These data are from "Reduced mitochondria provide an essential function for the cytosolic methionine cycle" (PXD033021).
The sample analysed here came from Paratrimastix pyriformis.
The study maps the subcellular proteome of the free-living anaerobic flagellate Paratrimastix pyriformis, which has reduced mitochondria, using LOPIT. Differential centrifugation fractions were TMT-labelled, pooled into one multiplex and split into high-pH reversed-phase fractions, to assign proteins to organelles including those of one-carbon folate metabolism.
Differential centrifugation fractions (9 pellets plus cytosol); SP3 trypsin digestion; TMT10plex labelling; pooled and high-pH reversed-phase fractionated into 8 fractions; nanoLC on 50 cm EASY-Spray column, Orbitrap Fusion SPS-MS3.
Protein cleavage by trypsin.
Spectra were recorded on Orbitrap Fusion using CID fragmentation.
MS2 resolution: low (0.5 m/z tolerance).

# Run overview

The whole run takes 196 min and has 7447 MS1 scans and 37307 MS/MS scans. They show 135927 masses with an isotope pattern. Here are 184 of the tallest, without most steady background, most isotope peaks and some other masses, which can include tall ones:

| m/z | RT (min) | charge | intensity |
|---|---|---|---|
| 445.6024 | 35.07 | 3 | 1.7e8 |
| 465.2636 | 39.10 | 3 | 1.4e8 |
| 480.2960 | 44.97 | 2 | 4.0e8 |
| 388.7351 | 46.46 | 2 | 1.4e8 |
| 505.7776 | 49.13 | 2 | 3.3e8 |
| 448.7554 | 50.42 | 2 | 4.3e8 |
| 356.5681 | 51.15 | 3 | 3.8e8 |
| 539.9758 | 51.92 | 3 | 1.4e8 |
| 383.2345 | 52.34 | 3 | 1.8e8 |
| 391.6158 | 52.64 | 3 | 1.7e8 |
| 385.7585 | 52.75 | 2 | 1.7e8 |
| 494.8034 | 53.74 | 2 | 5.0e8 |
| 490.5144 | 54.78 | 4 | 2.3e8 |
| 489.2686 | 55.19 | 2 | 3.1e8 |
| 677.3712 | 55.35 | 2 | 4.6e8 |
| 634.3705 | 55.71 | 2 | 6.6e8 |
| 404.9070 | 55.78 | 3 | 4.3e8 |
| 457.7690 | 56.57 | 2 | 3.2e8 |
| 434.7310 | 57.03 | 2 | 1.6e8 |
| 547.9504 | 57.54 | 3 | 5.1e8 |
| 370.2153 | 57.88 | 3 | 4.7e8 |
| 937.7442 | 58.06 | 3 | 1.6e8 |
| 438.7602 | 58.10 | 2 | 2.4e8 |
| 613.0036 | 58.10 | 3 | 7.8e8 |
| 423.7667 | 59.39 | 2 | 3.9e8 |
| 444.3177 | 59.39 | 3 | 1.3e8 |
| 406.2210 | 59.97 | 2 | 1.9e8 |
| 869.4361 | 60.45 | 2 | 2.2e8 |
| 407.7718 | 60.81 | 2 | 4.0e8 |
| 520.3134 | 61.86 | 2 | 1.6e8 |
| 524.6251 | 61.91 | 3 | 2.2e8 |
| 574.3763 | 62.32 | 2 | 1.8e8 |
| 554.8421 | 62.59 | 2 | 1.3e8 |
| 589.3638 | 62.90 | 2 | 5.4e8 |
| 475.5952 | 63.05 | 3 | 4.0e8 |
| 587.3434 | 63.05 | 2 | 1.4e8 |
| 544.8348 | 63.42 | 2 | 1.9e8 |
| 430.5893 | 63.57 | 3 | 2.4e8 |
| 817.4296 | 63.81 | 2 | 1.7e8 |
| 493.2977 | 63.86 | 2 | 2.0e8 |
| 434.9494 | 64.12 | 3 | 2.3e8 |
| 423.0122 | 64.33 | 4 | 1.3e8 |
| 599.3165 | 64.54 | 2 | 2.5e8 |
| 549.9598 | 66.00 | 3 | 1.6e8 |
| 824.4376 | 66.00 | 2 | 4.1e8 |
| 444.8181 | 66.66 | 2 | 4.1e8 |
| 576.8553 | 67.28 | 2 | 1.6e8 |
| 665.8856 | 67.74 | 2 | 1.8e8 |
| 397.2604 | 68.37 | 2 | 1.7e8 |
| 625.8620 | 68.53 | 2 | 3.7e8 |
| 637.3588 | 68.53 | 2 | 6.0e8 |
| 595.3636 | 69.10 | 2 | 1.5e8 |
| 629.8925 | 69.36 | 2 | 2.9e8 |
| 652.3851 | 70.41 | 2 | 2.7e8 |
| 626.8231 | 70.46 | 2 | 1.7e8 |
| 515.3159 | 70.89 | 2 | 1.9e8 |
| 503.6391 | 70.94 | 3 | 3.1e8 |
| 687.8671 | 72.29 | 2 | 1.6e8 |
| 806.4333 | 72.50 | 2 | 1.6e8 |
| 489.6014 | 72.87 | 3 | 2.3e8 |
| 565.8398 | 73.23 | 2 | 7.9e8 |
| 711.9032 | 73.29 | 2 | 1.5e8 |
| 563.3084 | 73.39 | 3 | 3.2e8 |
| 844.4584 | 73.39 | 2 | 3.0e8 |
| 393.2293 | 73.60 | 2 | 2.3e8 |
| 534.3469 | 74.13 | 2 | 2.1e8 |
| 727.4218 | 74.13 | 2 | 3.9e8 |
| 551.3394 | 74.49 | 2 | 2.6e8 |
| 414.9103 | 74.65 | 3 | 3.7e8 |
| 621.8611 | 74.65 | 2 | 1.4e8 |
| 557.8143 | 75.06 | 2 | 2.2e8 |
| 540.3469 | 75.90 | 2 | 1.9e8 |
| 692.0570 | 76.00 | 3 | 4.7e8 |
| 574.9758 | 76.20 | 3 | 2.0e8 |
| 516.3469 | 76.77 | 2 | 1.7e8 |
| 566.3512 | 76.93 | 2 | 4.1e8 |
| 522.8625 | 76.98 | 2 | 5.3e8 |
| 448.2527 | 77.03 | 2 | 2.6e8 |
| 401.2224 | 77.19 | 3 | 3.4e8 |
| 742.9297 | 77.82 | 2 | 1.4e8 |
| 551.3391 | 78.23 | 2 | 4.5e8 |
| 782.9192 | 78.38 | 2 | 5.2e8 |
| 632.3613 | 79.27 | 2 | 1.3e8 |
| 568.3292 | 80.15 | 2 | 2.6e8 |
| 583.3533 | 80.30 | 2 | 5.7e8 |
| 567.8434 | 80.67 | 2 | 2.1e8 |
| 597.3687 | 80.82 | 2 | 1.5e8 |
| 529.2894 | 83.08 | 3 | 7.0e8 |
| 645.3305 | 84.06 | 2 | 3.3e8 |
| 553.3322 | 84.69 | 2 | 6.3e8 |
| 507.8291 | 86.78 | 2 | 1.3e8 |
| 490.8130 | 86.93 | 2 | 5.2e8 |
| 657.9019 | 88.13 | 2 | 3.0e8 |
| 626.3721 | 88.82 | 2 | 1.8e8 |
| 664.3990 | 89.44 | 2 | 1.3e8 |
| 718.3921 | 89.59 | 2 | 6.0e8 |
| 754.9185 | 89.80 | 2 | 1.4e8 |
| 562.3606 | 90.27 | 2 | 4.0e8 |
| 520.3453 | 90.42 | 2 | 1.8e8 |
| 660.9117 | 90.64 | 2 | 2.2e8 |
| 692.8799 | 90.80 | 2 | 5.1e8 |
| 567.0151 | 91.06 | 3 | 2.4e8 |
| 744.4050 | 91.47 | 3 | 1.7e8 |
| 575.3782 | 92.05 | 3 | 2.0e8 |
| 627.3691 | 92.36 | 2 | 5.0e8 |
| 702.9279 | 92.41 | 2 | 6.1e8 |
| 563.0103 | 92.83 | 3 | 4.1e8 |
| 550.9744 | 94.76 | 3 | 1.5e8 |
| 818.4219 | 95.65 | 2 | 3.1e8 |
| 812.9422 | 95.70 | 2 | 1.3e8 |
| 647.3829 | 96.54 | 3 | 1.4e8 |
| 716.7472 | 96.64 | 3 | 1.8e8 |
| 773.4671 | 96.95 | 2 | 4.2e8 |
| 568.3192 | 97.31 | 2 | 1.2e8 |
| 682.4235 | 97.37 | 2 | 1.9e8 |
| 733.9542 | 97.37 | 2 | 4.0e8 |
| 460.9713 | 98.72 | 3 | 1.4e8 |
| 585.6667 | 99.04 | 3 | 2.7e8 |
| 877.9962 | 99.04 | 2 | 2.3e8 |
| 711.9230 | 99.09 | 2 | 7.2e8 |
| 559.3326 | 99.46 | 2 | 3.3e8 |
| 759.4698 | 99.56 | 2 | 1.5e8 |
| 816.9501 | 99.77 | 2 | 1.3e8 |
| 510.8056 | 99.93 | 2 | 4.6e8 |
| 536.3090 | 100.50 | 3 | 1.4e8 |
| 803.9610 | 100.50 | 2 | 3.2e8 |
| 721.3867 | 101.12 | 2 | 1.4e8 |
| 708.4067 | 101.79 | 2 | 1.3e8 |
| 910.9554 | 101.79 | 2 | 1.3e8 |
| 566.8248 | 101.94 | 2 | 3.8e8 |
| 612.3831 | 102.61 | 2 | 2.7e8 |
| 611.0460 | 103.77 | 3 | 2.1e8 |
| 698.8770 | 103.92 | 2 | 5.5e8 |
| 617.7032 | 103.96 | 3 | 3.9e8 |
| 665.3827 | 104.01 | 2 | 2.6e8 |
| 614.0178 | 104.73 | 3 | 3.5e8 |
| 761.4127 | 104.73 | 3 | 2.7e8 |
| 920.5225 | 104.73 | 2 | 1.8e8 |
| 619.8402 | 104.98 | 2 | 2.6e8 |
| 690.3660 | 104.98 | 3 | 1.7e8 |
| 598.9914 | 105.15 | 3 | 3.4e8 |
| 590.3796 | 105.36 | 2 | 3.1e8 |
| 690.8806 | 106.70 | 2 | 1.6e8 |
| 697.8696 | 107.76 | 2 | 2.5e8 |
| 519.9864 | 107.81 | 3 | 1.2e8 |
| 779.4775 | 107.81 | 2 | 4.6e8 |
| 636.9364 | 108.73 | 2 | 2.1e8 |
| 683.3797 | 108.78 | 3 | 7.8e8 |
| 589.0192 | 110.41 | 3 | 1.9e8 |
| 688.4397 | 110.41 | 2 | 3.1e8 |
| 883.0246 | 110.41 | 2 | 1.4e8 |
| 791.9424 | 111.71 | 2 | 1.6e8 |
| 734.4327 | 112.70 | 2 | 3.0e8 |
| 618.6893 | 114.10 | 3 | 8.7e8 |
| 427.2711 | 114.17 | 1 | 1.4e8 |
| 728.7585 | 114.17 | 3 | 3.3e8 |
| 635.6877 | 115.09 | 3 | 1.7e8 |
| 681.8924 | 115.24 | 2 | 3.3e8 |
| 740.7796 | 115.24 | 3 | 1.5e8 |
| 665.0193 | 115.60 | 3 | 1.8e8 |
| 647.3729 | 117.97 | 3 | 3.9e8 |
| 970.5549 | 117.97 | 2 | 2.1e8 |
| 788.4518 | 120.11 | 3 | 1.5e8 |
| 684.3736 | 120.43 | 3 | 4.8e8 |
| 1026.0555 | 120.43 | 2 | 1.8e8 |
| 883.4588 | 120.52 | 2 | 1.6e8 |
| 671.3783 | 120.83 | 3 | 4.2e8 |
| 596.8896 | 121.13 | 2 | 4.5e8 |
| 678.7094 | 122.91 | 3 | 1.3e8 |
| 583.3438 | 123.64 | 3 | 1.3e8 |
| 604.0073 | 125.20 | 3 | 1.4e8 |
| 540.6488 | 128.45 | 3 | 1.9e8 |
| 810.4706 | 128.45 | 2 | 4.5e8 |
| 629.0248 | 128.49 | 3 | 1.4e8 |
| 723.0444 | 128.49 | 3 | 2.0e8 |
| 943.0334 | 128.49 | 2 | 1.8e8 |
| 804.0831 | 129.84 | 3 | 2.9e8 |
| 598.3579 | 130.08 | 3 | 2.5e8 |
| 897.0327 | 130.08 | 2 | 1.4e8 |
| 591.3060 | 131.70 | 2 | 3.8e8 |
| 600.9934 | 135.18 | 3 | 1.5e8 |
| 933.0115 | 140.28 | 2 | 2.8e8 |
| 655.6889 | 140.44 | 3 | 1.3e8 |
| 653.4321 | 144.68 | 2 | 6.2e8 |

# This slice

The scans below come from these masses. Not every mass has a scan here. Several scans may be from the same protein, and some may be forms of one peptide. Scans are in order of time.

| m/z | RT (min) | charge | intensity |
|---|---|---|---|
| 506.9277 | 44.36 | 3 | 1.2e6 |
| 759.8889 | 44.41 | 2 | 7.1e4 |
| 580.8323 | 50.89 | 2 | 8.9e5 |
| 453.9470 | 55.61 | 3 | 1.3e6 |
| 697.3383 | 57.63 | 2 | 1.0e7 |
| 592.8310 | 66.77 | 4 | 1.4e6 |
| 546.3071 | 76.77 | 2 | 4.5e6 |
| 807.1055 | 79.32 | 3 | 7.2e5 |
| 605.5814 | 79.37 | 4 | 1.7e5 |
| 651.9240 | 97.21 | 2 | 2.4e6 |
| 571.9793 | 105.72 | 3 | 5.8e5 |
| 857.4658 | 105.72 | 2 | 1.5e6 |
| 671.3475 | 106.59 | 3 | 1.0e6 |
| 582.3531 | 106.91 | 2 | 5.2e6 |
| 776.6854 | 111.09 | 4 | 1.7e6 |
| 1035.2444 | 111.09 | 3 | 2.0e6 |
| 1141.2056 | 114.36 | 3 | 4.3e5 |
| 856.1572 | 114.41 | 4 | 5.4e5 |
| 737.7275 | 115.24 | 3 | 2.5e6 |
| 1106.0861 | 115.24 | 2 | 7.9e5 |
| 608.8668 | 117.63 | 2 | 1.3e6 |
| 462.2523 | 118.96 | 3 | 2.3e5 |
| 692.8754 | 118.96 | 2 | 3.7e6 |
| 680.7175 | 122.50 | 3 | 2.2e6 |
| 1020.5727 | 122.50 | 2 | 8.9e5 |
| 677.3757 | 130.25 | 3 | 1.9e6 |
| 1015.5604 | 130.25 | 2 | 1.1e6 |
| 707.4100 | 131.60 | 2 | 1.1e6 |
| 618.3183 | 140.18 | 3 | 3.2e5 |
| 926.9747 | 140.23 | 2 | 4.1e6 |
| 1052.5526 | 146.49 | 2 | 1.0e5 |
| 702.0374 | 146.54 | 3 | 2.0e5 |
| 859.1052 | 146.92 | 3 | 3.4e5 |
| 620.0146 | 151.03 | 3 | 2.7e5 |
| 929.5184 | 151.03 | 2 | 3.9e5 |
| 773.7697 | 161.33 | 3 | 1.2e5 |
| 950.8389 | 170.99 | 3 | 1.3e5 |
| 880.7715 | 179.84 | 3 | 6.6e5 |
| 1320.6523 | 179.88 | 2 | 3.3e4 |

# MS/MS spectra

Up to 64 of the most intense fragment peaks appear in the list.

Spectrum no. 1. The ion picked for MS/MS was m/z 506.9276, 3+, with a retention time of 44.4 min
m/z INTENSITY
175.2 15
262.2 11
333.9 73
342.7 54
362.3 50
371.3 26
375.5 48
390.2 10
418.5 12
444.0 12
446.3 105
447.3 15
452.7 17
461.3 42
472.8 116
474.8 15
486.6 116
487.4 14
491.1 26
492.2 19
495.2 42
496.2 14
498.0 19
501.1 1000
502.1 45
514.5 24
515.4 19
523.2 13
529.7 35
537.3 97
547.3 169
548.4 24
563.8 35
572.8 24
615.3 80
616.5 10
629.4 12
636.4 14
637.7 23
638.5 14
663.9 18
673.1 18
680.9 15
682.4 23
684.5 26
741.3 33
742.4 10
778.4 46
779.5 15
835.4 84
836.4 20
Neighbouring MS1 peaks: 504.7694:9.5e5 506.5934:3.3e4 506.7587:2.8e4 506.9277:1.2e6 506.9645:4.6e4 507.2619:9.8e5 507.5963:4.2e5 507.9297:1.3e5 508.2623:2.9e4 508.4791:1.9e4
Fragment annotation: y_6^2 342.7, y_7^2 371.3, y_4 446.3, y_4 M+1 447.3, b_2 461.3, b_7^2 486.6, parent-H2O^3 501.1, y_10^2 529.7, b_8^2 537.3, y_5 547.3, y_5 M+1 548.4, b_9-H2O^2 563.8, b_9^2 572.8, b_4 615.3, b_4 M+1 616.5, y_6 684.5, y_7 741.3, y_7 M+1 742.4, b_5 778.4, b_5 M+1 779.5, b_6 835.4, b_6 M+1 836.4
Best hit: [+229.1629]-C[+57.0215]APGYGHTAISR
Estimated confidence: firm, 99%

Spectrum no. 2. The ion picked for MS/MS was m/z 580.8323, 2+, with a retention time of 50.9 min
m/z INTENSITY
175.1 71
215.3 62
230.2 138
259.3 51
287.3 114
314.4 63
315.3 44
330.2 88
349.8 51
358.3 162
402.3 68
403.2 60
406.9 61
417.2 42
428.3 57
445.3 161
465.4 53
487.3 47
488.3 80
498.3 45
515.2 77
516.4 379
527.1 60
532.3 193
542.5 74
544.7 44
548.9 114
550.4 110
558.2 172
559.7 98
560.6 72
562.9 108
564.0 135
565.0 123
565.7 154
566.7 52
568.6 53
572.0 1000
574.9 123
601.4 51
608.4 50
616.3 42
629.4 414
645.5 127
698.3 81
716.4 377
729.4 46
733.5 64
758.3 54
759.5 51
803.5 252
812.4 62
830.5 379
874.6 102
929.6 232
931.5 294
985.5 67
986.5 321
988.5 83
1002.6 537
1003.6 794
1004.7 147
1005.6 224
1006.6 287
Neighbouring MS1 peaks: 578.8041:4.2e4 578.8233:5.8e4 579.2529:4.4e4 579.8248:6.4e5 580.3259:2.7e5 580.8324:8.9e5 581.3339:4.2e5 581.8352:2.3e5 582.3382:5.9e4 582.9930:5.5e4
Fragment annotation: y_1 175.1, a_1 259.3, b_1 287.3, a_2 330.2, b_2 358.3, y_8^2 402.3, a_3 417.2, y_4 or b_3 445.3, a_4 488.3, b_4-H2O 498.3, y_5-NH3 515.2, b_4 516.4, y_5 532.3, parent-H2O^2 572.0, a_5 601.4, b_5 629.4, y_6 645.5, b_6-H2O or y_7-H2O 698.3, y_7 716.4, y_8 803.5, b_7 830.5, b_8 929.6, b_9 986.5
Best hit: [+229.1629]-GASAISNVGR
Estimated confidence: firm, 99%

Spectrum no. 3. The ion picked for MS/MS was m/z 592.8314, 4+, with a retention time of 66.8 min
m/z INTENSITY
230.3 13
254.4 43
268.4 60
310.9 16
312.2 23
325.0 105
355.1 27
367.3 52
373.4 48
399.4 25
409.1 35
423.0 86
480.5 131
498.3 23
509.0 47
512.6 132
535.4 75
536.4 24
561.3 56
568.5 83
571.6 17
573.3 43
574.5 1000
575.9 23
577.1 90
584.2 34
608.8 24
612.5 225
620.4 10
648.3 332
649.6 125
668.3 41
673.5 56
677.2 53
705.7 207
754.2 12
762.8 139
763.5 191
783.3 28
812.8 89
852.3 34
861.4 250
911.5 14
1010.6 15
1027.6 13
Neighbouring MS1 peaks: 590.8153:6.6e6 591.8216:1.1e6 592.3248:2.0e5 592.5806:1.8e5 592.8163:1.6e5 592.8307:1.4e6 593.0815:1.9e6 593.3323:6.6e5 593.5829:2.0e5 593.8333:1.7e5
Fragment annotation: b_3^2 268.4, b_4^2 325.0, b_1 367.3, b_5^2 373.4, y_5^2 399.4, b_6^2 423.0, b_7^2 480.5, y_7^2 512.6, b_3 535.4, b_3 M+1 536.4, b_9^2 573.3, y_14^3 574.5, y_8^2 577.1, b_10^2 608.8, y_9^2 or y_3-NH3 612.5, b_4 648.3, b_11^2 673.5, y_10^2 677.2, y_11^2 705.7, y_12^2 762.8, y_13^2 or b_14-H2O^2 812.8, y_14^2 or b_15-H2O^2 861.4
Best hit: [+229.1629]-HPALPVDGEAEPEAPPK[+229.1629]R
Estimated confidence: firm, 99%

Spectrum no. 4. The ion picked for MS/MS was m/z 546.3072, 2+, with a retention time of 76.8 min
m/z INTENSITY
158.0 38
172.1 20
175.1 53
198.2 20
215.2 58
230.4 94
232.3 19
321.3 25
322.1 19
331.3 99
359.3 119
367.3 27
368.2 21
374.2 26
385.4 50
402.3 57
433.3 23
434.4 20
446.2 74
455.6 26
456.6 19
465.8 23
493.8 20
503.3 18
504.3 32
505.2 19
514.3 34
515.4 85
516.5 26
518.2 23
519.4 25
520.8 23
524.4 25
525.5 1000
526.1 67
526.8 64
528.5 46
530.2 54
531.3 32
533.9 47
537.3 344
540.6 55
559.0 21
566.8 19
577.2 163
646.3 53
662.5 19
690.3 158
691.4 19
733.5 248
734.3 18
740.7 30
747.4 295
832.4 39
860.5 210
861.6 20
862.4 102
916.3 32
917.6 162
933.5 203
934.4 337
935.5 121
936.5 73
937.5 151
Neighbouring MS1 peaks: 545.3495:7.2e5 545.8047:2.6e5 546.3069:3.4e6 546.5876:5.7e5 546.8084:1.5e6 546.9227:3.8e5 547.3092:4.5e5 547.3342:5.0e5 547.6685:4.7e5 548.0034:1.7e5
Fragment annotation: y_1 175.1, y_2-NH3 215.2, a_1 331.3, b_1 359.3, y_7^2 367.3, y_4 402.3, b_2 446.2, y_5 515.4, y_5 M+1 516.5, parent-H2O^2 537.3, b_3 577.2, y_7 733.5, y_7 M+1 734.3, b_5 747.4, b_6 860.5, b_6 M+1 861.6, b_7 917.6
Best hit: [+229.1629]-ESMIGLGR
Estimated confidence: good, 95%

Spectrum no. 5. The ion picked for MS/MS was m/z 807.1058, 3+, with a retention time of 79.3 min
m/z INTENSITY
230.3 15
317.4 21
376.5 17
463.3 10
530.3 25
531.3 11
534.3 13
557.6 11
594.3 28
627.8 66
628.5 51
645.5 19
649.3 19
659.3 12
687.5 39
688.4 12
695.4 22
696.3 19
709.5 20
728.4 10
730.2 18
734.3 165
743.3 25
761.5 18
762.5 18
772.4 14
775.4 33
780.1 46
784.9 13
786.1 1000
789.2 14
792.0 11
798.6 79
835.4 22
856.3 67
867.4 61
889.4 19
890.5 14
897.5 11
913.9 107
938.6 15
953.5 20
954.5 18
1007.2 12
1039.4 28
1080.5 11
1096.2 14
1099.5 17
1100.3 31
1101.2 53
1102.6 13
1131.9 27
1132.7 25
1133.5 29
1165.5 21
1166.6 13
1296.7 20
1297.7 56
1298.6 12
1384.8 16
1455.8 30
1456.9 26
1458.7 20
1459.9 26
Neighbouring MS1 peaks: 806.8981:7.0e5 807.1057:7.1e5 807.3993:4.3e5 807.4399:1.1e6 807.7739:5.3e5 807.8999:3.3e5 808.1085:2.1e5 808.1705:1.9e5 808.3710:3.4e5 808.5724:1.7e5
Fragment annotation: a_3 530.3, y_3 594.3, b_7^2 627.8, b_4 687.5, b_4 M+1 688.4, b_9^2 734.3, b_10^2 798.6, b_11^2 856.3, b_12^2 913.9, y_14^2 1039.4, y_8 1165.5, y_8 M+1 1166.6
Best hit: [+229.1629]-LSQEPIK[+229.1629]PDEDDAM[+15.9949]K[+229.1629]
Estimated confidence: firm, 99%

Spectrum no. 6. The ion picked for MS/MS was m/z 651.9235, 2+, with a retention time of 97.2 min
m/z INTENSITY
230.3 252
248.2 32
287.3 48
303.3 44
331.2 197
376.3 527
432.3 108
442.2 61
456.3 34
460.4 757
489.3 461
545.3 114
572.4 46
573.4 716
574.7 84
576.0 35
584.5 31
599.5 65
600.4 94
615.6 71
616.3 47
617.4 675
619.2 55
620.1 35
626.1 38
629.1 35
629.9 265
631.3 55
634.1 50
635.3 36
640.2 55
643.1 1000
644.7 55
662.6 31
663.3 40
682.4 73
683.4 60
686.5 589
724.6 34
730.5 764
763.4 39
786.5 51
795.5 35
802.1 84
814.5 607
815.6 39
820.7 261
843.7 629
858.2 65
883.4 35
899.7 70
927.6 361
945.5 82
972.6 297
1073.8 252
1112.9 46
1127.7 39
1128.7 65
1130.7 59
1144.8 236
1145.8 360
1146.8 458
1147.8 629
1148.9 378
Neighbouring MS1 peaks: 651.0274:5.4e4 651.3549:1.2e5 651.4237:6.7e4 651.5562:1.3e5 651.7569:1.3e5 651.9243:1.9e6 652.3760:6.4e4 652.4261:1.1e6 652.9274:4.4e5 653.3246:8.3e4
Fragment annotation: a_1 303.3, b_1 331.2, y_1 376.3, a_2 432.3, b_2-H2O 442.2, b_2 460.4, y_2 489.3, a_3 545.3, b_3 573.4, y_3-H2O 599.5, y_3-NH3 600.4, y_3 617.4, parent-H2O^2 643.1, b_4 686.5, y_4 730.5, a_5 786.5, b_5 814.5, b_5 M+1 815.6, y_5 843.7, b_6 927.6, y_6 972.6
Best hit: [+229.1629]-TEIIQLK[+229.1629]
Estimated confidence: good, 95%

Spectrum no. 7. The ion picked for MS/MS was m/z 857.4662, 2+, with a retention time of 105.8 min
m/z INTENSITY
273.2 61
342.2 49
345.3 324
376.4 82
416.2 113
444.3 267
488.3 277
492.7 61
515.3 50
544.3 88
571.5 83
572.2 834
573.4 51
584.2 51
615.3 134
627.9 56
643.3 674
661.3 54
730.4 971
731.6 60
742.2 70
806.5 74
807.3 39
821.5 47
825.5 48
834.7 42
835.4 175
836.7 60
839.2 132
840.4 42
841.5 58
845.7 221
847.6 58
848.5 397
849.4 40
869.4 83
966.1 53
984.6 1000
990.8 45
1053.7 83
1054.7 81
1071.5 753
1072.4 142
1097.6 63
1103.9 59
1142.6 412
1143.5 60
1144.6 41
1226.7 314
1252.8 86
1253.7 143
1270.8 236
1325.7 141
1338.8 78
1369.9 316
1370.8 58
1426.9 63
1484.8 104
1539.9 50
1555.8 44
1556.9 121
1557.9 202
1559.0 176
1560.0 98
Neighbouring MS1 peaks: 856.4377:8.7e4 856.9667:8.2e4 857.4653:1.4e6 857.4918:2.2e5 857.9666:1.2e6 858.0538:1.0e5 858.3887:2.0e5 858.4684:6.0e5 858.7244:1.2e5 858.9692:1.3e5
Fragment annotation: b_1 345.3, a_2 416.2, b_2 444.3, y_4 488.3, a_3 544.3, b_3 572.2, b_3 M+1 573.4, a_4 615.3, b_4 643.3, y_6 730.4, y_6 M+1 731.6, a_6 841.5, y_7 845.7, parent-H2O^2 848.5, b_6 869.4, b_7 984.6, y_9-H2O 1053.7, y_9 1071.5, y_9 M+1 1072.4, b_8 1097.6, y_10 1142.6, y_10 M+1 1143.5, b_9 1226.7, y_11-H2O 1252.8, y_11-NH3 1253.7, y_11 1270.8, b_10 1325.7, y_12 1369.9, y_12 M+1 1370.8, b_11 1426.9, b_12 1539.9
Best hit: [+229.1629]-DVQAPEDLEVTLR
Estimated confidence: firm, 99%

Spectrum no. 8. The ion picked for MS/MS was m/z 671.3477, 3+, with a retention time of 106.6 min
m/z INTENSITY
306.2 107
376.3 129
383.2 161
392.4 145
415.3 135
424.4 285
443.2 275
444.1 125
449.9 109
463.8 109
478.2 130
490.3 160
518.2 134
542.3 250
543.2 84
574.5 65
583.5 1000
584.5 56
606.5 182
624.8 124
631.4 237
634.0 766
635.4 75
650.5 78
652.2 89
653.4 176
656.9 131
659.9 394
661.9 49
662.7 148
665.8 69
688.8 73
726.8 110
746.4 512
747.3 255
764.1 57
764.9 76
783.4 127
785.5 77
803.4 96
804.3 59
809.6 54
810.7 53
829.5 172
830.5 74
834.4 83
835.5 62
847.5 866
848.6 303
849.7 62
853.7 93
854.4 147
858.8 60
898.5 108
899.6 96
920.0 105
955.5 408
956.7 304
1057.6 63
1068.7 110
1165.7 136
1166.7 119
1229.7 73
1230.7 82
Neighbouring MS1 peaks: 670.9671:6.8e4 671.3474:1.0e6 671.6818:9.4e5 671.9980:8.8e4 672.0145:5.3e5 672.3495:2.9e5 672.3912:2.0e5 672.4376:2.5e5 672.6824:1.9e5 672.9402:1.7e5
Fragment annotation: y_2 306.2, y_6^2 392.4, y_3 443.2, y_7^2 449.9, y_8^2 478.2, a_3 490.3, b_3 518.2, y_4 542.3, y_4 M+1 543.2, y_10-H2O^2 574.5, y_10^2 583.5, b_10-H2O^2 606.5, b_4 631.4, y_11^2 634.0, y_5-NH3 653.4, b_5 746.4, b_5 M+1 747.3, y_6 783.4, b_13^2 785.5, b_6-H2O 829.5, b_6-H2O M+1 830.5, b_6 847.5, b_6 M+1 848.6, b_14^2 854.4, y_7 898.5, y_8 955.5, y_8 M+1 956.7, b_8 1057.6, y_9 1068.7, y_10 1165.7, y_10 M+1 1166.7, b_10 1229.7
Best hit: [+229.1629]-C[+57.0215]AGLDTPLGDLQVHMR
Estimated confidence: firm, 99%

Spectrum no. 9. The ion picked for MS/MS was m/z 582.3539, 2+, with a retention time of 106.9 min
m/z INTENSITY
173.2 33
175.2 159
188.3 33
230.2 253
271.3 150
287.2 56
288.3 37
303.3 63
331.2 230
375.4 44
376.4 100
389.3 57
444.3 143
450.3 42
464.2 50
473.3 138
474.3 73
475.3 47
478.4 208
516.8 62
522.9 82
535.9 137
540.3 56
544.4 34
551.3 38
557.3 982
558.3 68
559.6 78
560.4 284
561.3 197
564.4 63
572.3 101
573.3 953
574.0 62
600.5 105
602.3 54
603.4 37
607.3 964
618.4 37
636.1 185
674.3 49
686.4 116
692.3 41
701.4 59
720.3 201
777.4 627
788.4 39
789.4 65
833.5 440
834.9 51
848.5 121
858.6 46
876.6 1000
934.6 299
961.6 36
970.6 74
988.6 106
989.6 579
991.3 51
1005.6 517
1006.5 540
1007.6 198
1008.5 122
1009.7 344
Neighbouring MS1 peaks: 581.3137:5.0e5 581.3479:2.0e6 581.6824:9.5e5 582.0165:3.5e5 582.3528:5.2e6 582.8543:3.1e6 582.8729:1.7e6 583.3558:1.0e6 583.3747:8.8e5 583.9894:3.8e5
Fragment annotation: y_1 175.2, y_2-NH3 271.3, a_1 303.3, b_1 331.2, y_4 444.3, a_2 450.3, b_2 478.4, y_5 557.3, y_5 M+1 558.3, parent-H2O^2 573.3, b_3 607.3, y_6 686.4, b_4 720.3, b_5 777.4, y_7 833.5, a_6 848.5, b_6-H2O 858.6, b_6 876.6, a_7 961.6, b_7 989.6
Best hit: [+229.1629]-TFELGVLR
Estimated confidence: firm, 98%

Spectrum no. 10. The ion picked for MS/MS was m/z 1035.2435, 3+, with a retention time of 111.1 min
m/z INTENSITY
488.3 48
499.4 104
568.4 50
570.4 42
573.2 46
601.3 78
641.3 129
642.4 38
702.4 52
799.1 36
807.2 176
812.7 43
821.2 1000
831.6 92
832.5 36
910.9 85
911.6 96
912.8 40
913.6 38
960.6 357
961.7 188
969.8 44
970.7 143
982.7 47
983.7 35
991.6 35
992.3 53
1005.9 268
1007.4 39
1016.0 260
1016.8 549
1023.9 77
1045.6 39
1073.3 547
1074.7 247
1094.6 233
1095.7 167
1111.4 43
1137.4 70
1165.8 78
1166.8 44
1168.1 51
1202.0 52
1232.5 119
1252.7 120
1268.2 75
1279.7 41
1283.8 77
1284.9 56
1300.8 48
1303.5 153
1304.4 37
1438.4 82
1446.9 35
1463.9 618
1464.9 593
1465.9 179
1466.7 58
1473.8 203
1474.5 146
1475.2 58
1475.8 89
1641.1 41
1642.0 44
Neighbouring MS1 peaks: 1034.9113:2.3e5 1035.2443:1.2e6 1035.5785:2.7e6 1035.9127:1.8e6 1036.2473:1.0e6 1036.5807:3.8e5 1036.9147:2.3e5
Fragment annotation: b_3 488.3, y_5 499.4, y_6 570.4, b_4 601.3, y_7 641.3, y_7 M+1 642.4, b_5 702.4, b_11^2 821.2, b_6 831.6, b_6 M+1 832.5, y_16^2 or y_24^3 910.9, b_7 960.6, b_7 M+1 961.7, b_15^2 1005.9, y_18^2 1016.0, y_11 1094.6, y_11 M+1 1095.7, b_17^2 1111.4, y_20^2 1137.4, y_12 1165.8, y_12 M+1 1166.8, y_21^2 1202.0, b_19^2 1232.5, y_13 1279.7, b_10 1283.8, b_10 M+1 1284.9, b_21^2 1303.5, y_15 1463.9, y_15 M+1 1464.9, b_11 1641.1, b_11 M+1 1642.0
Best hit: [+229.1629]-SGNLTEEIPLK[+229.1629]PSNAPNLEAAPVGAR
Estimated confidence: firm, 99%

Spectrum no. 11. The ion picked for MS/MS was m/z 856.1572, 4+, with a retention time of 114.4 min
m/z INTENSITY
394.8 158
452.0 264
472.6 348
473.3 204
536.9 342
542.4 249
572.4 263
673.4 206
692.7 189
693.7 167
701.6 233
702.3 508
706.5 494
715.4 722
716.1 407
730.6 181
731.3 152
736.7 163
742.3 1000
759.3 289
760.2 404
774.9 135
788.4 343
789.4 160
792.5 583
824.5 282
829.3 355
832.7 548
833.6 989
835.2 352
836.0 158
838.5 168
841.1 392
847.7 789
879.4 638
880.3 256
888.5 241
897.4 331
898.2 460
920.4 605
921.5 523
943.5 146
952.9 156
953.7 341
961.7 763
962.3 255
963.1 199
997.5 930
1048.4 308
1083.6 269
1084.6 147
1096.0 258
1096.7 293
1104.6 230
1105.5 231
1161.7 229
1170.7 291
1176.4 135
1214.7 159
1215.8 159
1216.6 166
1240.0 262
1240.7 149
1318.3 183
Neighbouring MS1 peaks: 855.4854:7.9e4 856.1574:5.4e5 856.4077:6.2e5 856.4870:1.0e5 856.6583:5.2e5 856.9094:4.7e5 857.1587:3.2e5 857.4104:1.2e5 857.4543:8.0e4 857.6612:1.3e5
Fragment annotation: y_5^2 394.8, y_8^2 536.9, y_9^2 572.4, y_11^2 or y_4-H2O 673.4, y_13^2 759.3, y_5 788.4, y_5 M+1 789.4, y_14^2 832.7, b_14^2 879.4, y_15-H2O^2 888.5, y_15^2 897.4, b_7 920.4, y_16^2 961.7, b_8 1083.6, b_8 M+1 1084.6, y_19^2 1104.6, b_9 1214.7, b_22^2 1240.0, y_10-H2O 1240.7
Best hit: [+229.1629]-NGADFSVYMNTAQEFDGSDAGARPDEAK[+229.1629]
Estimated confidence: good, 90%

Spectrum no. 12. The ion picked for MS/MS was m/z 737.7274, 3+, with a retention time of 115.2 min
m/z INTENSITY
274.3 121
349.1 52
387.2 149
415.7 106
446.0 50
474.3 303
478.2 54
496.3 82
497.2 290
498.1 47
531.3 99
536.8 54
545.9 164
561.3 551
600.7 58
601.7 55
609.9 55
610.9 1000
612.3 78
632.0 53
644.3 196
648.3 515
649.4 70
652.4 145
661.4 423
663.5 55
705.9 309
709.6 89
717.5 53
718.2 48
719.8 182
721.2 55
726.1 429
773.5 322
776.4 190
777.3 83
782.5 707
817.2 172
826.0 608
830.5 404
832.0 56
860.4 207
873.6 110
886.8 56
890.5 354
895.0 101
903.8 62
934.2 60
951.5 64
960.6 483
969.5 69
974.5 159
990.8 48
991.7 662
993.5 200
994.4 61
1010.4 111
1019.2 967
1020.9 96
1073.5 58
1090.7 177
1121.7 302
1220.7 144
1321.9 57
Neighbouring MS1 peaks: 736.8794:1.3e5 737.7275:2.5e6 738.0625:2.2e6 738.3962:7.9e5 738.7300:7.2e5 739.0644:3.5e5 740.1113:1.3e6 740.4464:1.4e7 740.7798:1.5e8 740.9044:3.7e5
Fragment annotation: y_2 274.3, y_3 387.2, b_6^2 415.7, y_8^2 446.0, y_4 474.3, y_9^2 496.3, b_7^2 497.2, b_3 531.3, y_10-H2O^2 536.8, y_10^2 545.9, y_5 561.3, y_11^2 609.9, b_9^2 610.9, b_4 644.3, y_6 648.3, y_6 M+1 649.4, b_10-H2O^2 652.4, b_10^2 661.4, b_11-H2O^2 709.6, y_13^2 719.8, b_5 773.5, y_7 776.4, y_7 M+1 777.3, b_12^2 782.5, b_13-H2O^2 817.2, b_13^2 826.0, b_6 830.5, y_15-H2O^2 832.0, b_14-H2O^2 860.4, y_8-NH3 873.6, y_8 890.5, b_16-H2O^2 960.6, b_16^2 969.5, y_9-NH3 974.5, y_9 991.7, b_7 993.5, b_7 M+1 994.4, b_17^2 1019.2, y_10-NH3 1073.5, y_10 1090.7, b_8 1121.7, b_9 1220.7, b_10 1321.9
Best hit: [+229.1629]-GMLLEGYQVTNQSSSLVR
Estimated confidence: firm, 99%

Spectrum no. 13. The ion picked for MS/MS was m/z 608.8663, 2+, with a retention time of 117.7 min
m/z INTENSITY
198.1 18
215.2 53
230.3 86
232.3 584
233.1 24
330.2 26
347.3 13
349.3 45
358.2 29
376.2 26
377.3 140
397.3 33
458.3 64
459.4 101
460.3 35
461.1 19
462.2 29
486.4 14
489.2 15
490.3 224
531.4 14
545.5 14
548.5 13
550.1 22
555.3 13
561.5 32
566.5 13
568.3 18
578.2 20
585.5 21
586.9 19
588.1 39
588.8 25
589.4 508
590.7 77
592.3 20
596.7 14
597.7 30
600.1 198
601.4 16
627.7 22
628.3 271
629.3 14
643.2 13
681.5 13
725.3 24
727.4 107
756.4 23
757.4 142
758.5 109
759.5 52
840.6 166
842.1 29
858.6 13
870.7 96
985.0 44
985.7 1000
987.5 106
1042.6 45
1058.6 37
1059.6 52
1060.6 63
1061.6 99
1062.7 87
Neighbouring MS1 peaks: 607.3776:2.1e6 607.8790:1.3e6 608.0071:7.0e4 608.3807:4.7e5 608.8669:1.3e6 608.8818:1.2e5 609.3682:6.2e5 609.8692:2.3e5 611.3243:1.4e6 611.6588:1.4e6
Fragment annotation: y_2-NH3 215.2, y_2 232.3, y_3-NH3 330.2, a_1 349.3, b_1 377.3, a_2 462.2, b_2 490.3, a_3 561.5, b_3 589.4, parent-H2O^2 600.1, y_6 628.3, y_6 M+1 629.3, y_7 727.4, b_5 757.4, y_8 840.6, b_6 870.7, b_7 985.7, b_8 1042.6
Best hit: [+229.1629]-FLVPALDGR
Estimated confidence: firm, 99%

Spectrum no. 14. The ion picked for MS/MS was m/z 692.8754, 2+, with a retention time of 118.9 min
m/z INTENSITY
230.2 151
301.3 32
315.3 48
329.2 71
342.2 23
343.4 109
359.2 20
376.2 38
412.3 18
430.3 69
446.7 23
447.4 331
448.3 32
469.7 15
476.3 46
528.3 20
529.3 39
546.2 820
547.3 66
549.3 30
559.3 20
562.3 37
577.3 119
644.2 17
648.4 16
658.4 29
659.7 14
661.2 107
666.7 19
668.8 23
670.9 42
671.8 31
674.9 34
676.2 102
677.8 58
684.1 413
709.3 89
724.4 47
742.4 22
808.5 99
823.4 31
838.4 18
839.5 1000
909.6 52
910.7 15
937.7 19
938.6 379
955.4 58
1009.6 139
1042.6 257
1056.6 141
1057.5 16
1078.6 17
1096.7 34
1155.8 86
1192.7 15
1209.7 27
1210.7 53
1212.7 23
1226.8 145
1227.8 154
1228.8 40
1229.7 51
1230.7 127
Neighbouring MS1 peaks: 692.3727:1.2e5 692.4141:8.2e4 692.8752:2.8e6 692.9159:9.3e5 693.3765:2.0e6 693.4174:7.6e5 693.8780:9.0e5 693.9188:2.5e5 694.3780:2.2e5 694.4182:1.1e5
Fragment annotation: a_1 315.3, b_1 343.4, y_3 376.2, y_4 447.4, y_4 M+1 448.3, y_5-NH3 529.3, y_5 546.2, y_5 M+1 547.3, a_3 549.3, b_3-H2O 559.3, b_3 577.3, y_6 661.2, parent-H2O^2 684.1, b_4 724.4, y_7 808.5, b_5 839.5, b_6 938.6, y_8 955.4, b_7 1009.6, y_9 1042.6, b_8-H2O 1078.6, b_8 1096.7, b_9-H2O 1192.7, b_9 1210.7
Best hit: [+229.1629]-LSFFDVASNR
Estimated confidence: firm, 99%

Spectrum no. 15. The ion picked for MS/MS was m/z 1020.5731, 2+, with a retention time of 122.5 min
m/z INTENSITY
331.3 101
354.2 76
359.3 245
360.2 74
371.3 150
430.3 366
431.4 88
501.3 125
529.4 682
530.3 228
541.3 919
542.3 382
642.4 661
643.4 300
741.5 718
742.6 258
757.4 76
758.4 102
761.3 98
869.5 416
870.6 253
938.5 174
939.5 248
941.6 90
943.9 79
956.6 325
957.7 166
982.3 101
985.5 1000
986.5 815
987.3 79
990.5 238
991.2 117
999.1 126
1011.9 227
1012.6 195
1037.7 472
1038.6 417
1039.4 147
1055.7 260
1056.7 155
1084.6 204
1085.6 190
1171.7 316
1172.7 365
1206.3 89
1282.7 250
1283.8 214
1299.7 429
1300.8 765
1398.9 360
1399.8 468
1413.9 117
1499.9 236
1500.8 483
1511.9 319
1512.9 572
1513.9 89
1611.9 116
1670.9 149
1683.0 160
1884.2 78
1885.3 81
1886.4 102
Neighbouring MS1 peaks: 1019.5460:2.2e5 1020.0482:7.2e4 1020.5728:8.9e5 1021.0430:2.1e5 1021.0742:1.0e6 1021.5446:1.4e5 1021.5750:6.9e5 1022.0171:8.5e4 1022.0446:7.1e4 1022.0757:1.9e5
Fragment annotation: a_1 331.3, y_3-NH3 354.2, b_1 359.3, b_1 M+1 360.2, y_3 371.3, b_2 430.3, b_2 M+1 431.4, a_3 501.3, b_3 529.4, b_3 M+1 530.3, y_5 541.3, y_5 M+1 542.3, b_4 642.4, b_4 M+1 643.4, b_5 741.5, b_5 M+1 742.6, y_7 757.4, b_6 869.5, b_6 M+1 870.6, b_7-H2O 938.5, b_7-NH3 939.5, b_7 956.6, b_7 M+1 957.7, y_9 985.5, parent-H2O^2 1011.9, b_8-H2O 1037.7, b_8 1055.7, b_8 M+1 1056.7, y_10 1084.6, y_11 1171.7, y_12-NH3 1282.7, b_10 1283.8, y_12 1299.7, y_13 1398.9, b_12 1499.9, y_14 1511.9
Best hit: [+229.1629]-EAVLVQSVPMTDGIPVR
Estimated confidence: firm, 99%

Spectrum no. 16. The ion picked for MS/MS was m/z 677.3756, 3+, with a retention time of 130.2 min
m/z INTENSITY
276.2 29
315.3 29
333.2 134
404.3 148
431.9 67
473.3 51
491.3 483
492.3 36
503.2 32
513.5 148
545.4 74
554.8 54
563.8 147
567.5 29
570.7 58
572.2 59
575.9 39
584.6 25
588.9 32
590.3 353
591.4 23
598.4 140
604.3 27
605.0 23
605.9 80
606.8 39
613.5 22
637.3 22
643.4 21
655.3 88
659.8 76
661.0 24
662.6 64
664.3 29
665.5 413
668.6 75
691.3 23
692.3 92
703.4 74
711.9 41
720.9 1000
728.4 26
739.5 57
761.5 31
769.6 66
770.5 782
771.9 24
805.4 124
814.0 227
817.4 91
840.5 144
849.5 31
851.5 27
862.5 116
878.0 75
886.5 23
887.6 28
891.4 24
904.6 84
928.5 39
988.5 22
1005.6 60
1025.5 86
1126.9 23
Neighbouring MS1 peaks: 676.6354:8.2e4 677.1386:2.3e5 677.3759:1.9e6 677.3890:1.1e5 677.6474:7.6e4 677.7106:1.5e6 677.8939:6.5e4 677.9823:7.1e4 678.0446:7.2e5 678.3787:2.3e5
Fragment annotation: y_2 276.2, y_3 333.2, y_4 or a_2 404.3, y_5-H2O 473.3, y_5 491.3, y_5 M+1 492.3, b_7^2 513.5, b_3 545.4, b_8^2 563.8, y_6 590.3, y_6 M+1 591.4, b_9-H2O^2 598.4, y_12^2 613.5, b_10-H2O^2 655.3, b_4 692.3, y_7 703.4, b_11^2 720.9, b_12^2 770.5, b_13^2 814.0, y_8 817.4, b_14-H2O^2 840.5, b_14^2 849.5, b_6 862.5, b_15^2 878.0, y_9 904.6, b_16^2 928.5, y_10 1005.6, b_7 1025.5
Best hit: [+229.1629]-TTIFLGYTSNLVSAGTR
Estimated confidence: firm, 99%

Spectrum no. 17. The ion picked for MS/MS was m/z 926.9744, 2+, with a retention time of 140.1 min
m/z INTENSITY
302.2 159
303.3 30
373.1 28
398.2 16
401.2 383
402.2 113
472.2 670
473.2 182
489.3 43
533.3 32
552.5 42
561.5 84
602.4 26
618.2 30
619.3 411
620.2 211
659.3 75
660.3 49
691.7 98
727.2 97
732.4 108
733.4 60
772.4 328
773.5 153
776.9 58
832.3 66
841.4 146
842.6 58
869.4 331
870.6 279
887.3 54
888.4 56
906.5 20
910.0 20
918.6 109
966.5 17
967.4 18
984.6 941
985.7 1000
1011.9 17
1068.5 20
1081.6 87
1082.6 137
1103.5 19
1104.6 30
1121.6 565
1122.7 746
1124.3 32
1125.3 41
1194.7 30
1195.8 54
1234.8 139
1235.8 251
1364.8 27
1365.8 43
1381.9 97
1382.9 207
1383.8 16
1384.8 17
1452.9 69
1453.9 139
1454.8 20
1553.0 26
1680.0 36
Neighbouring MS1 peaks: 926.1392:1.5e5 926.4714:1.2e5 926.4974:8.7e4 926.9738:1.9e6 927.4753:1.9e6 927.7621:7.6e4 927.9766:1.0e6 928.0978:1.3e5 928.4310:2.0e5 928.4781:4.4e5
Fragment annotation: b_2 302.2, a_3 373.1, b_3 401.2, b_3 M+1 402.2, b_4 472.2, b_4 M+1 473.2, y_5 489.3, y_11^2 561.5, b_5 619.3, b_5 M+1 620.2, y_7 659.3, y_13^2 691.7, y_14^2 727.2, b_6 732.4, b_6 M+1 733.4, y_8 772.4, y_8 M+1 773.5, a_7 841.4, b_7 869.4, y_10 984.6, b_9 1081.6, y_11-H2O 1103.5, y_11-NH3 1104.6, y_11 1121.6, b_10 1194.7, y_12 1234.8, y_13 1381.9, y_14 1452.9, y_16 1680.0
Best hit: [+42.0106]-MQVAFLHPDLGLGGAER
Estimated confidence: firm, 99%

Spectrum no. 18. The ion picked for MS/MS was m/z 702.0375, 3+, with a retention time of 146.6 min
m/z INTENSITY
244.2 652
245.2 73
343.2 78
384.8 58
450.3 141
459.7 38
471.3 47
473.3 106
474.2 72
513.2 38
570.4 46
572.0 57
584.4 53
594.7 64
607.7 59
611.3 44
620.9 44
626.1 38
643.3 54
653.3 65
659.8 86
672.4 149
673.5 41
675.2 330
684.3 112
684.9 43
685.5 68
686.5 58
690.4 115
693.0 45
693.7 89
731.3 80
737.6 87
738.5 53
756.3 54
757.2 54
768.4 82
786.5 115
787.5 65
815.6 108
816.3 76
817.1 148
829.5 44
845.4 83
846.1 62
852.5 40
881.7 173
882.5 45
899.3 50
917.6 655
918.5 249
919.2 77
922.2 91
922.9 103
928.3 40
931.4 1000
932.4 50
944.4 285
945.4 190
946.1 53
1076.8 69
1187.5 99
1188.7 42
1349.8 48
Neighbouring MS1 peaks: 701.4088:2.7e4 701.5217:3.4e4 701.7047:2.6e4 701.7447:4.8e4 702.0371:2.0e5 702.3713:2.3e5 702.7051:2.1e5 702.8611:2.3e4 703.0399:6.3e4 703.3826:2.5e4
Fragment annotation: y_2 244.2, b_2 471.3, b_9-H2O^2 584.4, y_6 643.3, b_10^2 675.2, y_7 756.3, b_5-H2O 768.4, b_5 786.5, b_5 M+1 787.5, b_13^2 817.1, b_14^2 881.7, b_6 917.6, b_6 M+1 918.5, b_15-H2O^2 922.2, b_15^2 931.4, y_11 1187.5, y_11 M+1 1188.7
Best hit: [+229.1629]-LQTLTMPGNYLNGEVPQ
Estimated confidence: firm, 99%

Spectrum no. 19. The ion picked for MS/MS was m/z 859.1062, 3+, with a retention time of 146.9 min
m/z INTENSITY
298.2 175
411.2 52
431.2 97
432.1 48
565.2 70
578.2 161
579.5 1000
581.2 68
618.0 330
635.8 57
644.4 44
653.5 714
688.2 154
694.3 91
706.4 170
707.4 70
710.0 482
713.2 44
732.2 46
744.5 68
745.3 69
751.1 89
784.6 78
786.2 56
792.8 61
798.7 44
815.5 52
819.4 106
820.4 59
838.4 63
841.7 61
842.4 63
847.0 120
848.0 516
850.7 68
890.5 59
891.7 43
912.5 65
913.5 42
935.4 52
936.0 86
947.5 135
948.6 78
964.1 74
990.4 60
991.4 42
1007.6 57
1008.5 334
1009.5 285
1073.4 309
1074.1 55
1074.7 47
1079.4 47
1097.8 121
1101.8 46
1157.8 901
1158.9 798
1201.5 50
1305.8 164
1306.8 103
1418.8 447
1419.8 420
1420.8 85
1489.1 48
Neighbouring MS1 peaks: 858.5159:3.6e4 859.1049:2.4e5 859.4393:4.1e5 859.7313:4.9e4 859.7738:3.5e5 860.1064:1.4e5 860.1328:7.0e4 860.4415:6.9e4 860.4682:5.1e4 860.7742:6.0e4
Fragment annotation: y_4 431.2, b_3 565.2, y_5 578.2, y_11^2 579.5, b_9^2 618.0, y_12^2 635.8, b_10^2 653.5, y_6-H2O 688.2, b_4 694.3, y_6 706.4, y_6 M+1 707.4, b_11^2 710.0, b_5 751.1, y_15^2 784.6, y_7 819.4, y_7 M+1 820.4, y_8 890.5, y_8 M+1 891.7, y_9 947.5, y_9 M+1 948.6, b_7 1008.5, b_18^2 1073.4, y_20^2 1079.4, b_19^2 1101.8, y_11 1157.8, y_11 M+1 1158.9, b_10 1305.8, b_10 M+1 1306.8, b_11 1418.8, b_11 M+1 1419.8
Best hit: [+229.1629]-MGFEGPC[+57.0215]PEAIPLGAIQFGQAR
Estimated confidence: firm, 99%

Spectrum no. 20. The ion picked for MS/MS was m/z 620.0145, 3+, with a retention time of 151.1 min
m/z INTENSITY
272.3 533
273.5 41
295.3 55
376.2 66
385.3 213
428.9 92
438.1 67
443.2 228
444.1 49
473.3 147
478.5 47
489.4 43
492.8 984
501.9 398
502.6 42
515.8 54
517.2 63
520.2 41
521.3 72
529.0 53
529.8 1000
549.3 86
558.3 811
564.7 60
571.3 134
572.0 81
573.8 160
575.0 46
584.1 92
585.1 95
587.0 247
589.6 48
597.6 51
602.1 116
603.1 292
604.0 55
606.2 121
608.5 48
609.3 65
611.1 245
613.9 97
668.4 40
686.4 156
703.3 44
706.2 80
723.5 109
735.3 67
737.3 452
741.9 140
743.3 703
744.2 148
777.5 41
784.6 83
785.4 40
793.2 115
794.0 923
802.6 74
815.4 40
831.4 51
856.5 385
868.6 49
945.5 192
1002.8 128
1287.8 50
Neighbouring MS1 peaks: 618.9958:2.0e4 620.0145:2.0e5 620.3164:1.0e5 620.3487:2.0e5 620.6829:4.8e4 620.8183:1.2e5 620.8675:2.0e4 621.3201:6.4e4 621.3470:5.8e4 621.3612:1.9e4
Fragment annotation: y_2 272.3, y_3 385.3, y_7^2 428.9, b_7-H2O^2 443.2, y_8^2 478.5, b_8-H2O^2 492.8, b_8^2 501.9, y_9^2 529.0, b_9-H2O^2 549.3, b_9^2 558.3, y_4 571.3, b_10^2 587.0, y_5-H2O 668.4, y_5 686.4, b_5 703.3, b_12^2 737.3, y_6 743.3, y_6 M+1 744.2, b_13^2 794.0, y_7 856.5, b_11 1287.8
Best hit: [+229.1629]-DGTLSVTVLGDWIPR
Estimated confidence: firm, 99%

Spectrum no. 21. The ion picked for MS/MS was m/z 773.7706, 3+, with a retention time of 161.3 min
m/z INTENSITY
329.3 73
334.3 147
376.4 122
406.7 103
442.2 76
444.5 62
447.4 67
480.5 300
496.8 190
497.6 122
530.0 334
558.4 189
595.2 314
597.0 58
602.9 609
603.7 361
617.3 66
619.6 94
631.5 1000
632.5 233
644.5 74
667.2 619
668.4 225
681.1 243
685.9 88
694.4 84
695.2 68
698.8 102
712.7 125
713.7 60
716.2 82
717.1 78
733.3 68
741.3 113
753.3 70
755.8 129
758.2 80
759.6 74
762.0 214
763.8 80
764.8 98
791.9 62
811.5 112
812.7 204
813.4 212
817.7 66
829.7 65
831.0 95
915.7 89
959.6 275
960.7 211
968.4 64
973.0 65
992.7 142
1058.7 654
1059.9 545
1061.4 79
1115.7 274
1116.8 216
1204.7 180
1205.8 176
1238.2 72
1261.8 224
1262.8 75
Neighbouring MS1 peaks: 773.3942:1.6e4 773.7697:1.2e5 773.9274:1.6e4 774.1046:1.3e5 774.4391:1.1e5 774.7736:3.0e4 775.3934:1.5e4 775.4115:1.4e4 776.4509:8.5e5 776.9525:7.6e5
Fragment annotation: y_6^2 334.3, b_7^2 480.5, y_9^2 496.8, b_8^2 530.0, y_11^2 602.9, y_12^2 631.5, y_6 667.2, y_6 M+1 668.4, y_13^2 681.1, b_6 812.7, b_7 959.6, b_7 M+1 960.7, y_9 992.7, b_8 1058.7, b_8 M+1 1059.9, b_9 1115.7, b_9 M+1 1116.8, y_11 1204.7, y_12 1261.8, y_12 M+1 1262.8
Best hit: [+229.1629]-LVLADAFVGPDPLDPQGPLR
Estimated confidence: good, 90%

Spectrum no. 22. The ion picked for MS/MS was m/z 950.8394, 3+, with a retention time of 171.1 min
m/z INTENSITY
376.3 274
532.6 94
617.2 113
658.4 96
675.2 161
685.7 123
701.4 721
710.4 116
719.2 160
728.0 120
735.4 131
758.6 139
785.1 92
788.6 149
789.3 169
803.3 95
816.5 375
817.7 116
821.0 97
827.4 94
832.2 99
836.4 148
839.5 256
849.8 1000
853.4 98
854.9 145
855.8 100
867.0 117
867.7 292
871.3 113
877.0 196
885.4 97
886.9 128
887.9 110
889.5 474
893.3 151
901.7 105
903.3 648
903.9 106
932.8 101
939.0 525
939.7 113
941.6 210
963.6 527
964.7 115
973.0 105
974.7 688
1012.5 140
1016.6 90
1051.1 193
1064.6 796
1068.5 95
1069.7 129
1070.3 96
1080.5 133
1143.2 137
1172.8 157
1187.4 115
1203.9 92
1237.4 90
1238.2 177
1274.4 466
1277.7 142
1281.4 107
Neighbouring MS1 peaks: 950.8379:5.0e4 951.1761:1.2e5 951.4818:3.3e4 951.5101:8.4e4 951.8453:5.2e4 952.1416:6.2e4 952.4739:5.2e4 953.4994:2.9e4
Fragment annotation: y_1 376.3, y_4 701.4, b_4 719.2, b_12^2 788.6, y_5 816.5, y_6 903.3, b_14^2 939.0, b_6 963.6, b_6 M+1 964.7, y_7 or b_15^2 974.7, b_7 1064.6, b_19-H2O^2 1172.8, b_20^2 1238.2
Best hit: [+229.1629]-TQFIMITPLDVSDWASDPDIK[+229.1629]
Estimated confidence: good, 90%

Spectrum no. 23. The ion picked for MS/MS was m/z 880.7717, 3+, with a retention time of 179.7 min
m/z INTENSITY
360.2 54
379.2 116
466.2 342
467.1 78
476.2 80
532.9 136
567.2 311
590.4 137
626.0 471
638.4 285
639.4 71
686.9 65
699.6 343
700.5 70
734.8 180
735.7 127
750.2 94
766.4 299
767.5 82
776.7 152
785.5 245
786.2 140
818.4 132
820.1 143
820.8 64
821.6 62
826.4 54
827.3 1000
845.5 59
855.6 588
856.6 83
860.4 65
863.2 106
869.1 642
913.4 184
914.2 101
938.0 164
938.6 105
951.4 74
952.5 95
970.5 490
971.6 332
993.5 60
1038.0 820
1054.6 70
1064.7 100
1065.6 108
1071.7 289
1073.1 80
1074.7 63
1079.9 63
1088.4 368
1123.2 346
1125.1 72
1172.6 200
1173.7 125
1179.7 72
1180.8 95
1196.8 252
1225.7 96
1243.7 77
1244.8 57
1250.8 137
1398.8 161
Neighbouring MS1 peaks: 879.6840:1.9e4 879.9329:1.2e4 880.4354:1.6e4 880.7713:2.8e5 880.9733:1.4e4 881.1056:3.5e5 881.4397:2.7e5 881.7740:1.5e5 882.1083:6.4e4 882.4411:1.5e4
Fragment annotation: y_3 379.2, y_4 466.2, y_4 M+1 467.1, b_8^2 532.9, y_5 567.2, y_6 638.4, y_6 M+1 639.4, y_13-H2O^2 686.9, b_11^2 699.6, b_12^2 734.8, y_7 766.4, y_7 M+1 767.5, b_13^2 785.5, b_14-H2O^2 827.3, y_16^2 845.5, b_15-H2O^2 855.6, y_8 913.4, y_8 M+1 914.2, b_7 951.4, y_9-H2O 952.5, y_9 970.5, y_9 M+1 971.6, b_8 1064.7, y_10 1071.7, b_19^2 1088.4, y_11 1172.6, y_11 M+1 1173.7, b_9 1179.7, y_12 1243.7, y_12 M+1 1244.8, b_10 1250.8
Best hit: [+229.1629]-GLDYAAMLDAFATTGFQATSFGR
Estimated confidence: firm, 99%

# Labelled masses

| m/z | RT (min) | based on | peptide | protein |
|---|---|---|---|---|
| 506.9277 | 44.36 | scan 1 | [+229.1629]-C[+57.0215]APGYGHTAISR | Leucine rich repeat domain protein (A0ABQ8V017) |
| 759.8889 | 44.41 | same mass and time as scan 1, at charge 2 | [+229.1629]-C[+57.0215]APGYGHTAISR | Leucine rich repeat domain protein (A0ABQ8V017) |
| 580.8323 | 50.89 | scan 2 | [+229.1629]-GASAISNVGR | DUF214 family protein (A0ABQ8UV89) |
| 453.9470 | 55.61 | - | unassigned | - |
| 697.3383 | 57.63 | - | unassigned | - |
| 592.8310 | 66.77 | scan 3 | [+229.1629]-HPALPVDGEAEPEAPPK[+229.1629]R | Alpha-1,3/1,6-mannosyltransferase ALG2 (A0ABQ8UMC4) |
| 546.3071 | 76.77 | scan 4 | [+229.1629]-ESMIGLGR | DUF214 family protein (A0ABQ8UV89) |
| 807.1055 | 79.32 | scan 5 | [+229.1629]-LSQEPIK[+229.1629]PDEDDAM[+15.9949]K[+229.1629] | Deoxyhypusine synthase (A0ABQ8UEW5) |
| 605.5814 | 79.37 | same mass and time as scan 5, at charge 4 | [+229.1629]-LSQEPIK[+229.1629]PDEDDAM[+15.9949]K[+229.1629] | Deoxyhypusine synthase (A0ABQ8UEW5) |
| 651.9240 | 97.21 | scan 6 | [+229.1629]-TEIIQLK[+229.1629] | U-box domain-containing protein (A0ABQ8USN4) |
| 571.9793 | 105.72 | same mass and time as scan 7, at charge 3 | [+229.1629]-DVQAPEDLEVTLR | U-box domain-containing protein (A0ABQ8USN4) |
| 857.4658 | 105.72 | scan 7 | [+229.1629]-DVQAPEDLEVTLR | U-box domain-containing protein (A0ABQ8USN4) |
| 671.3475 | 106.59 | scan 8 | [+229.1629]-C[+57.0215]AGLDTPLGDLQVHMR | Alpha-1,3/1,6-mannosyltransferase ALG2 (A0ABQ8UMC4) |
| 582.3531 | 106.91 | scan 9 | [+229.1629]-TFELGVLR | DUF214 family protein (A0ABQ8UV89) |
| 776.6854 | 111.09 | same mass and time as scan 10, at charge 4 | [+229.1629]-SGNLTEEIPLK[+229.1629]PSNAPNLEAAPVGAR | t-SNARE coiled-coil homology domain-containing protein (A0ABQ8UV71) |
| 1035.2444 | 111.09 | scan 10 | [+229.1629]-SGNLTEEIPLK[+229.1629]PSNAPNLEAAPVGAR | t-SNARE coiled-coil homology domain-containing protein (A0ABQ8UV71) |
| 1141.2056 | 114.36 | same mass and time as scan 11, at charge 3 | [+229.1629]-NGADFSVYMNTAQEFDGSDAGARPDEAK[+229.1629] | Deoxyhypusine synthase (A0ABQ8UEW5) |
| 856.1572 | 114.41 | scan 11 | [+229.1629]-NGADFSVYMNTAQEFDGSDAGARPDEAK[+229.1629] | Deoxyhypusine synthase (A0ABQ8UEW5) |
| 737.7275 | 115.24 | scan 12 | [+229.1629]-GMLLEGYQVTNQSSSLVR | t-SNARE coiled-coil homology domain-containing protein (A0ABQ8UV71) |
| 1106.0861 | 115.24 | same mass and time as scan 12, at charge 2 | [+229.1629]-GMLLEGYQVTNQSSSLVR | t-SNARE coiled-coil homology domain-containing protein (A0ABQ8UV71) |
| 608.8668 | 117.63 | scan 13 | [+229.1629]-FLVPALDGR | Cap-specific mRNA (nucleoside-2'-O-)-methyltransferase 2 (A0ABQ8UHI6) |
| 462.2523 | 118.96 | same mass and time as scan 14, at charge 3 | [+229.1629]-LSFFDVASNR | Leucine rich repeat domain protein (A0ABQ8V017) |
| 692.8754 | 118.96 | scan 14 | [+229.1629]-LSFFDVASNR | Leucine rich repeat domain protein (A0ABQ8V017) |
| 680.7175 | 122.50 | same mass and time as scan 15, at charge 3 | [+229.1629]-EAVLVQSVPMTDGIPVR | Deoxyhypusine synthase (A0ABQ8UEW5) |
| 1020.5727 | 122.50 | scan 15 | [+229.1629]-EAVLVQSVPMTDGIPVR | Deoxyhypusine synthase (A0ABQ8UEW5) |
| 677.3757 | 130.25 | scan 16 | [+229.1629]-TTIFLGYTSNLVSAGTR | Deoxyhypusine synthase (A0ABQ8UEW5) |
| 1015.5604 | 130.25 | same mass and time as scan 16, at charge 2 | [+229.1629]-TTIFLGYTSNLVSAGTR | Deoxyhypusine synthase (A0ABQ8UEW5) |
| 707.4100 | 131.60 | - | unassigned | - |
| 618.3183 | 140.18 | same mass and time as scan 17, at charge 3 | [+42.0106]-MQVAFLHPDLGLGGAER | Alpha-1,3/1,6-mannosyltransferase ALG2 (A0ABQ8UMC4) |
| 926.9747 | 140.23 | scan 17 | [+42.0106]-MQVAFLHPDLGLGGAER | Alpha-1,3/1,6-mannosyltransferase ALG2 (A0ABQ8UMC4) |
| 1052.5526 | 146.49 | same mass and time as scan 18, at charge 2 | [+229.1629]-LQTLTMPGNYLNGEVPQ | Leucine rich repeat domain protein (A0ABQ8V017) |
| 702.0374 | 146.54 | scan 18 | [+229.1629]-LQTLTMPGNYLNGEVPQ | Leucine rich repeat domain protein (A0ABQ8V017) |
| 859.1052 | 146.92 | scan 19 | [+229.1629]-MGFEGPC[+57.0215]PEAIPLGAIQFGQAR | U-box domain-containing protein (A0ABQ8USN4) |
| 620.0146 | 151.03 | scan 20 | [+229.1629]-DGTLSVTVLGDWIPR | Alpha-1,3/1,6-mannosyltransferase ALG2 (A0ABQ8UMC4) |
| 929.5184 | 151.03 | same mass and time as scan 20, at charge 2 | [+229.1629]-DGTLSVTVLGDWIPR | Alpha-1,3/1,6-mannosyltransferase ALG2 (A0ABQ8UMC4) |
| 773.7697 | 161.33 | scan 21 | [+229.1629]-LVLADAFVGPDPLDPQGPLR | Cap-specific mRNA (nucleoside-2'-O-)-methyltransferase 2 (A0ABQ8UHI6) |
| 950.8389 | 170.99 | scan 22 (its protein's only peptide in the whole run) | [+229.1629]-TQFIMITPLDVSDWASDPDIK[+229.1629] | PNPLA domain-containing protein (A0ABQ8UPK4) (rests on one peptide) |
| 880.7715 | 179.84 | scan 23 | [+229.1629]-GLDYAAMLDAFATTGFQATSFGR | Deoxyhypusine synthase (A0ABQ8UEW5) |
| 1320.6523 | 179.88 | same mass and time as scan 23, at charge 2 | [+229.1629]-GLDYAAMLDAFATTGFQATSFGR | Deoxyhypusine synthase (A0ABQ8UEW5) |

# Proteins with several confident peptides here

- Scans 1, 14 and 18: 3 peptides of Leucine rich repeat domain protein (PAPYR_1055, A0ABQ8V017). These scans cover residues 115-131, 185-194 and 257-268 of its 412 residues.
- Scans 2, 4 and 9: 3 peptides of DUF214 family protein (PAPYR_256, A0ABQ8UV89). These scans cover residues 202-209, 436-443 and 830-839 of its 1242 residues.
- Scans 3, 8, 17 and 20: 4 peptides of Alpha-1,3/1,6-mannosyltransferase ALG2 (PAPYR_3343, A0ABQ8UMC4). These scans cover residues 1-17, 51-65, 371-386 and 409-426 of its 555 residues.
- Scans 5, 11, 15, 16 and 23: 5 peptides of Deoxyhypusine synthase (PAPYR_7741, A0ABQ8UEW5). These scans cover residues 17-33, 40-62, 75-89, 99-115 and 276-303 of its 366 residues.
- Scans 6, 7 and 19: 3 peptides of U-box domain-containing protein (PAPYR_1326, A0ABQ8USN4). These scans cover residues 695-736 of its 1086 residues.
- Scans 10 and 12: 2 peptides of t-SNARE coiled-coil homology domain-containing protein (PAPYR_3298, A0ABQ8UV71). These scans cover residues 7-50 of its 163 residues.
- Scans 13 and 21: 2 peptides of Cap-specific mRNA (nucleoside-2'-O-)-methyltransferase 2 (PAPYR_7703, A0ABQ8UHI6). These scans cover residues 315-323 and 768-787 of its 998 residues.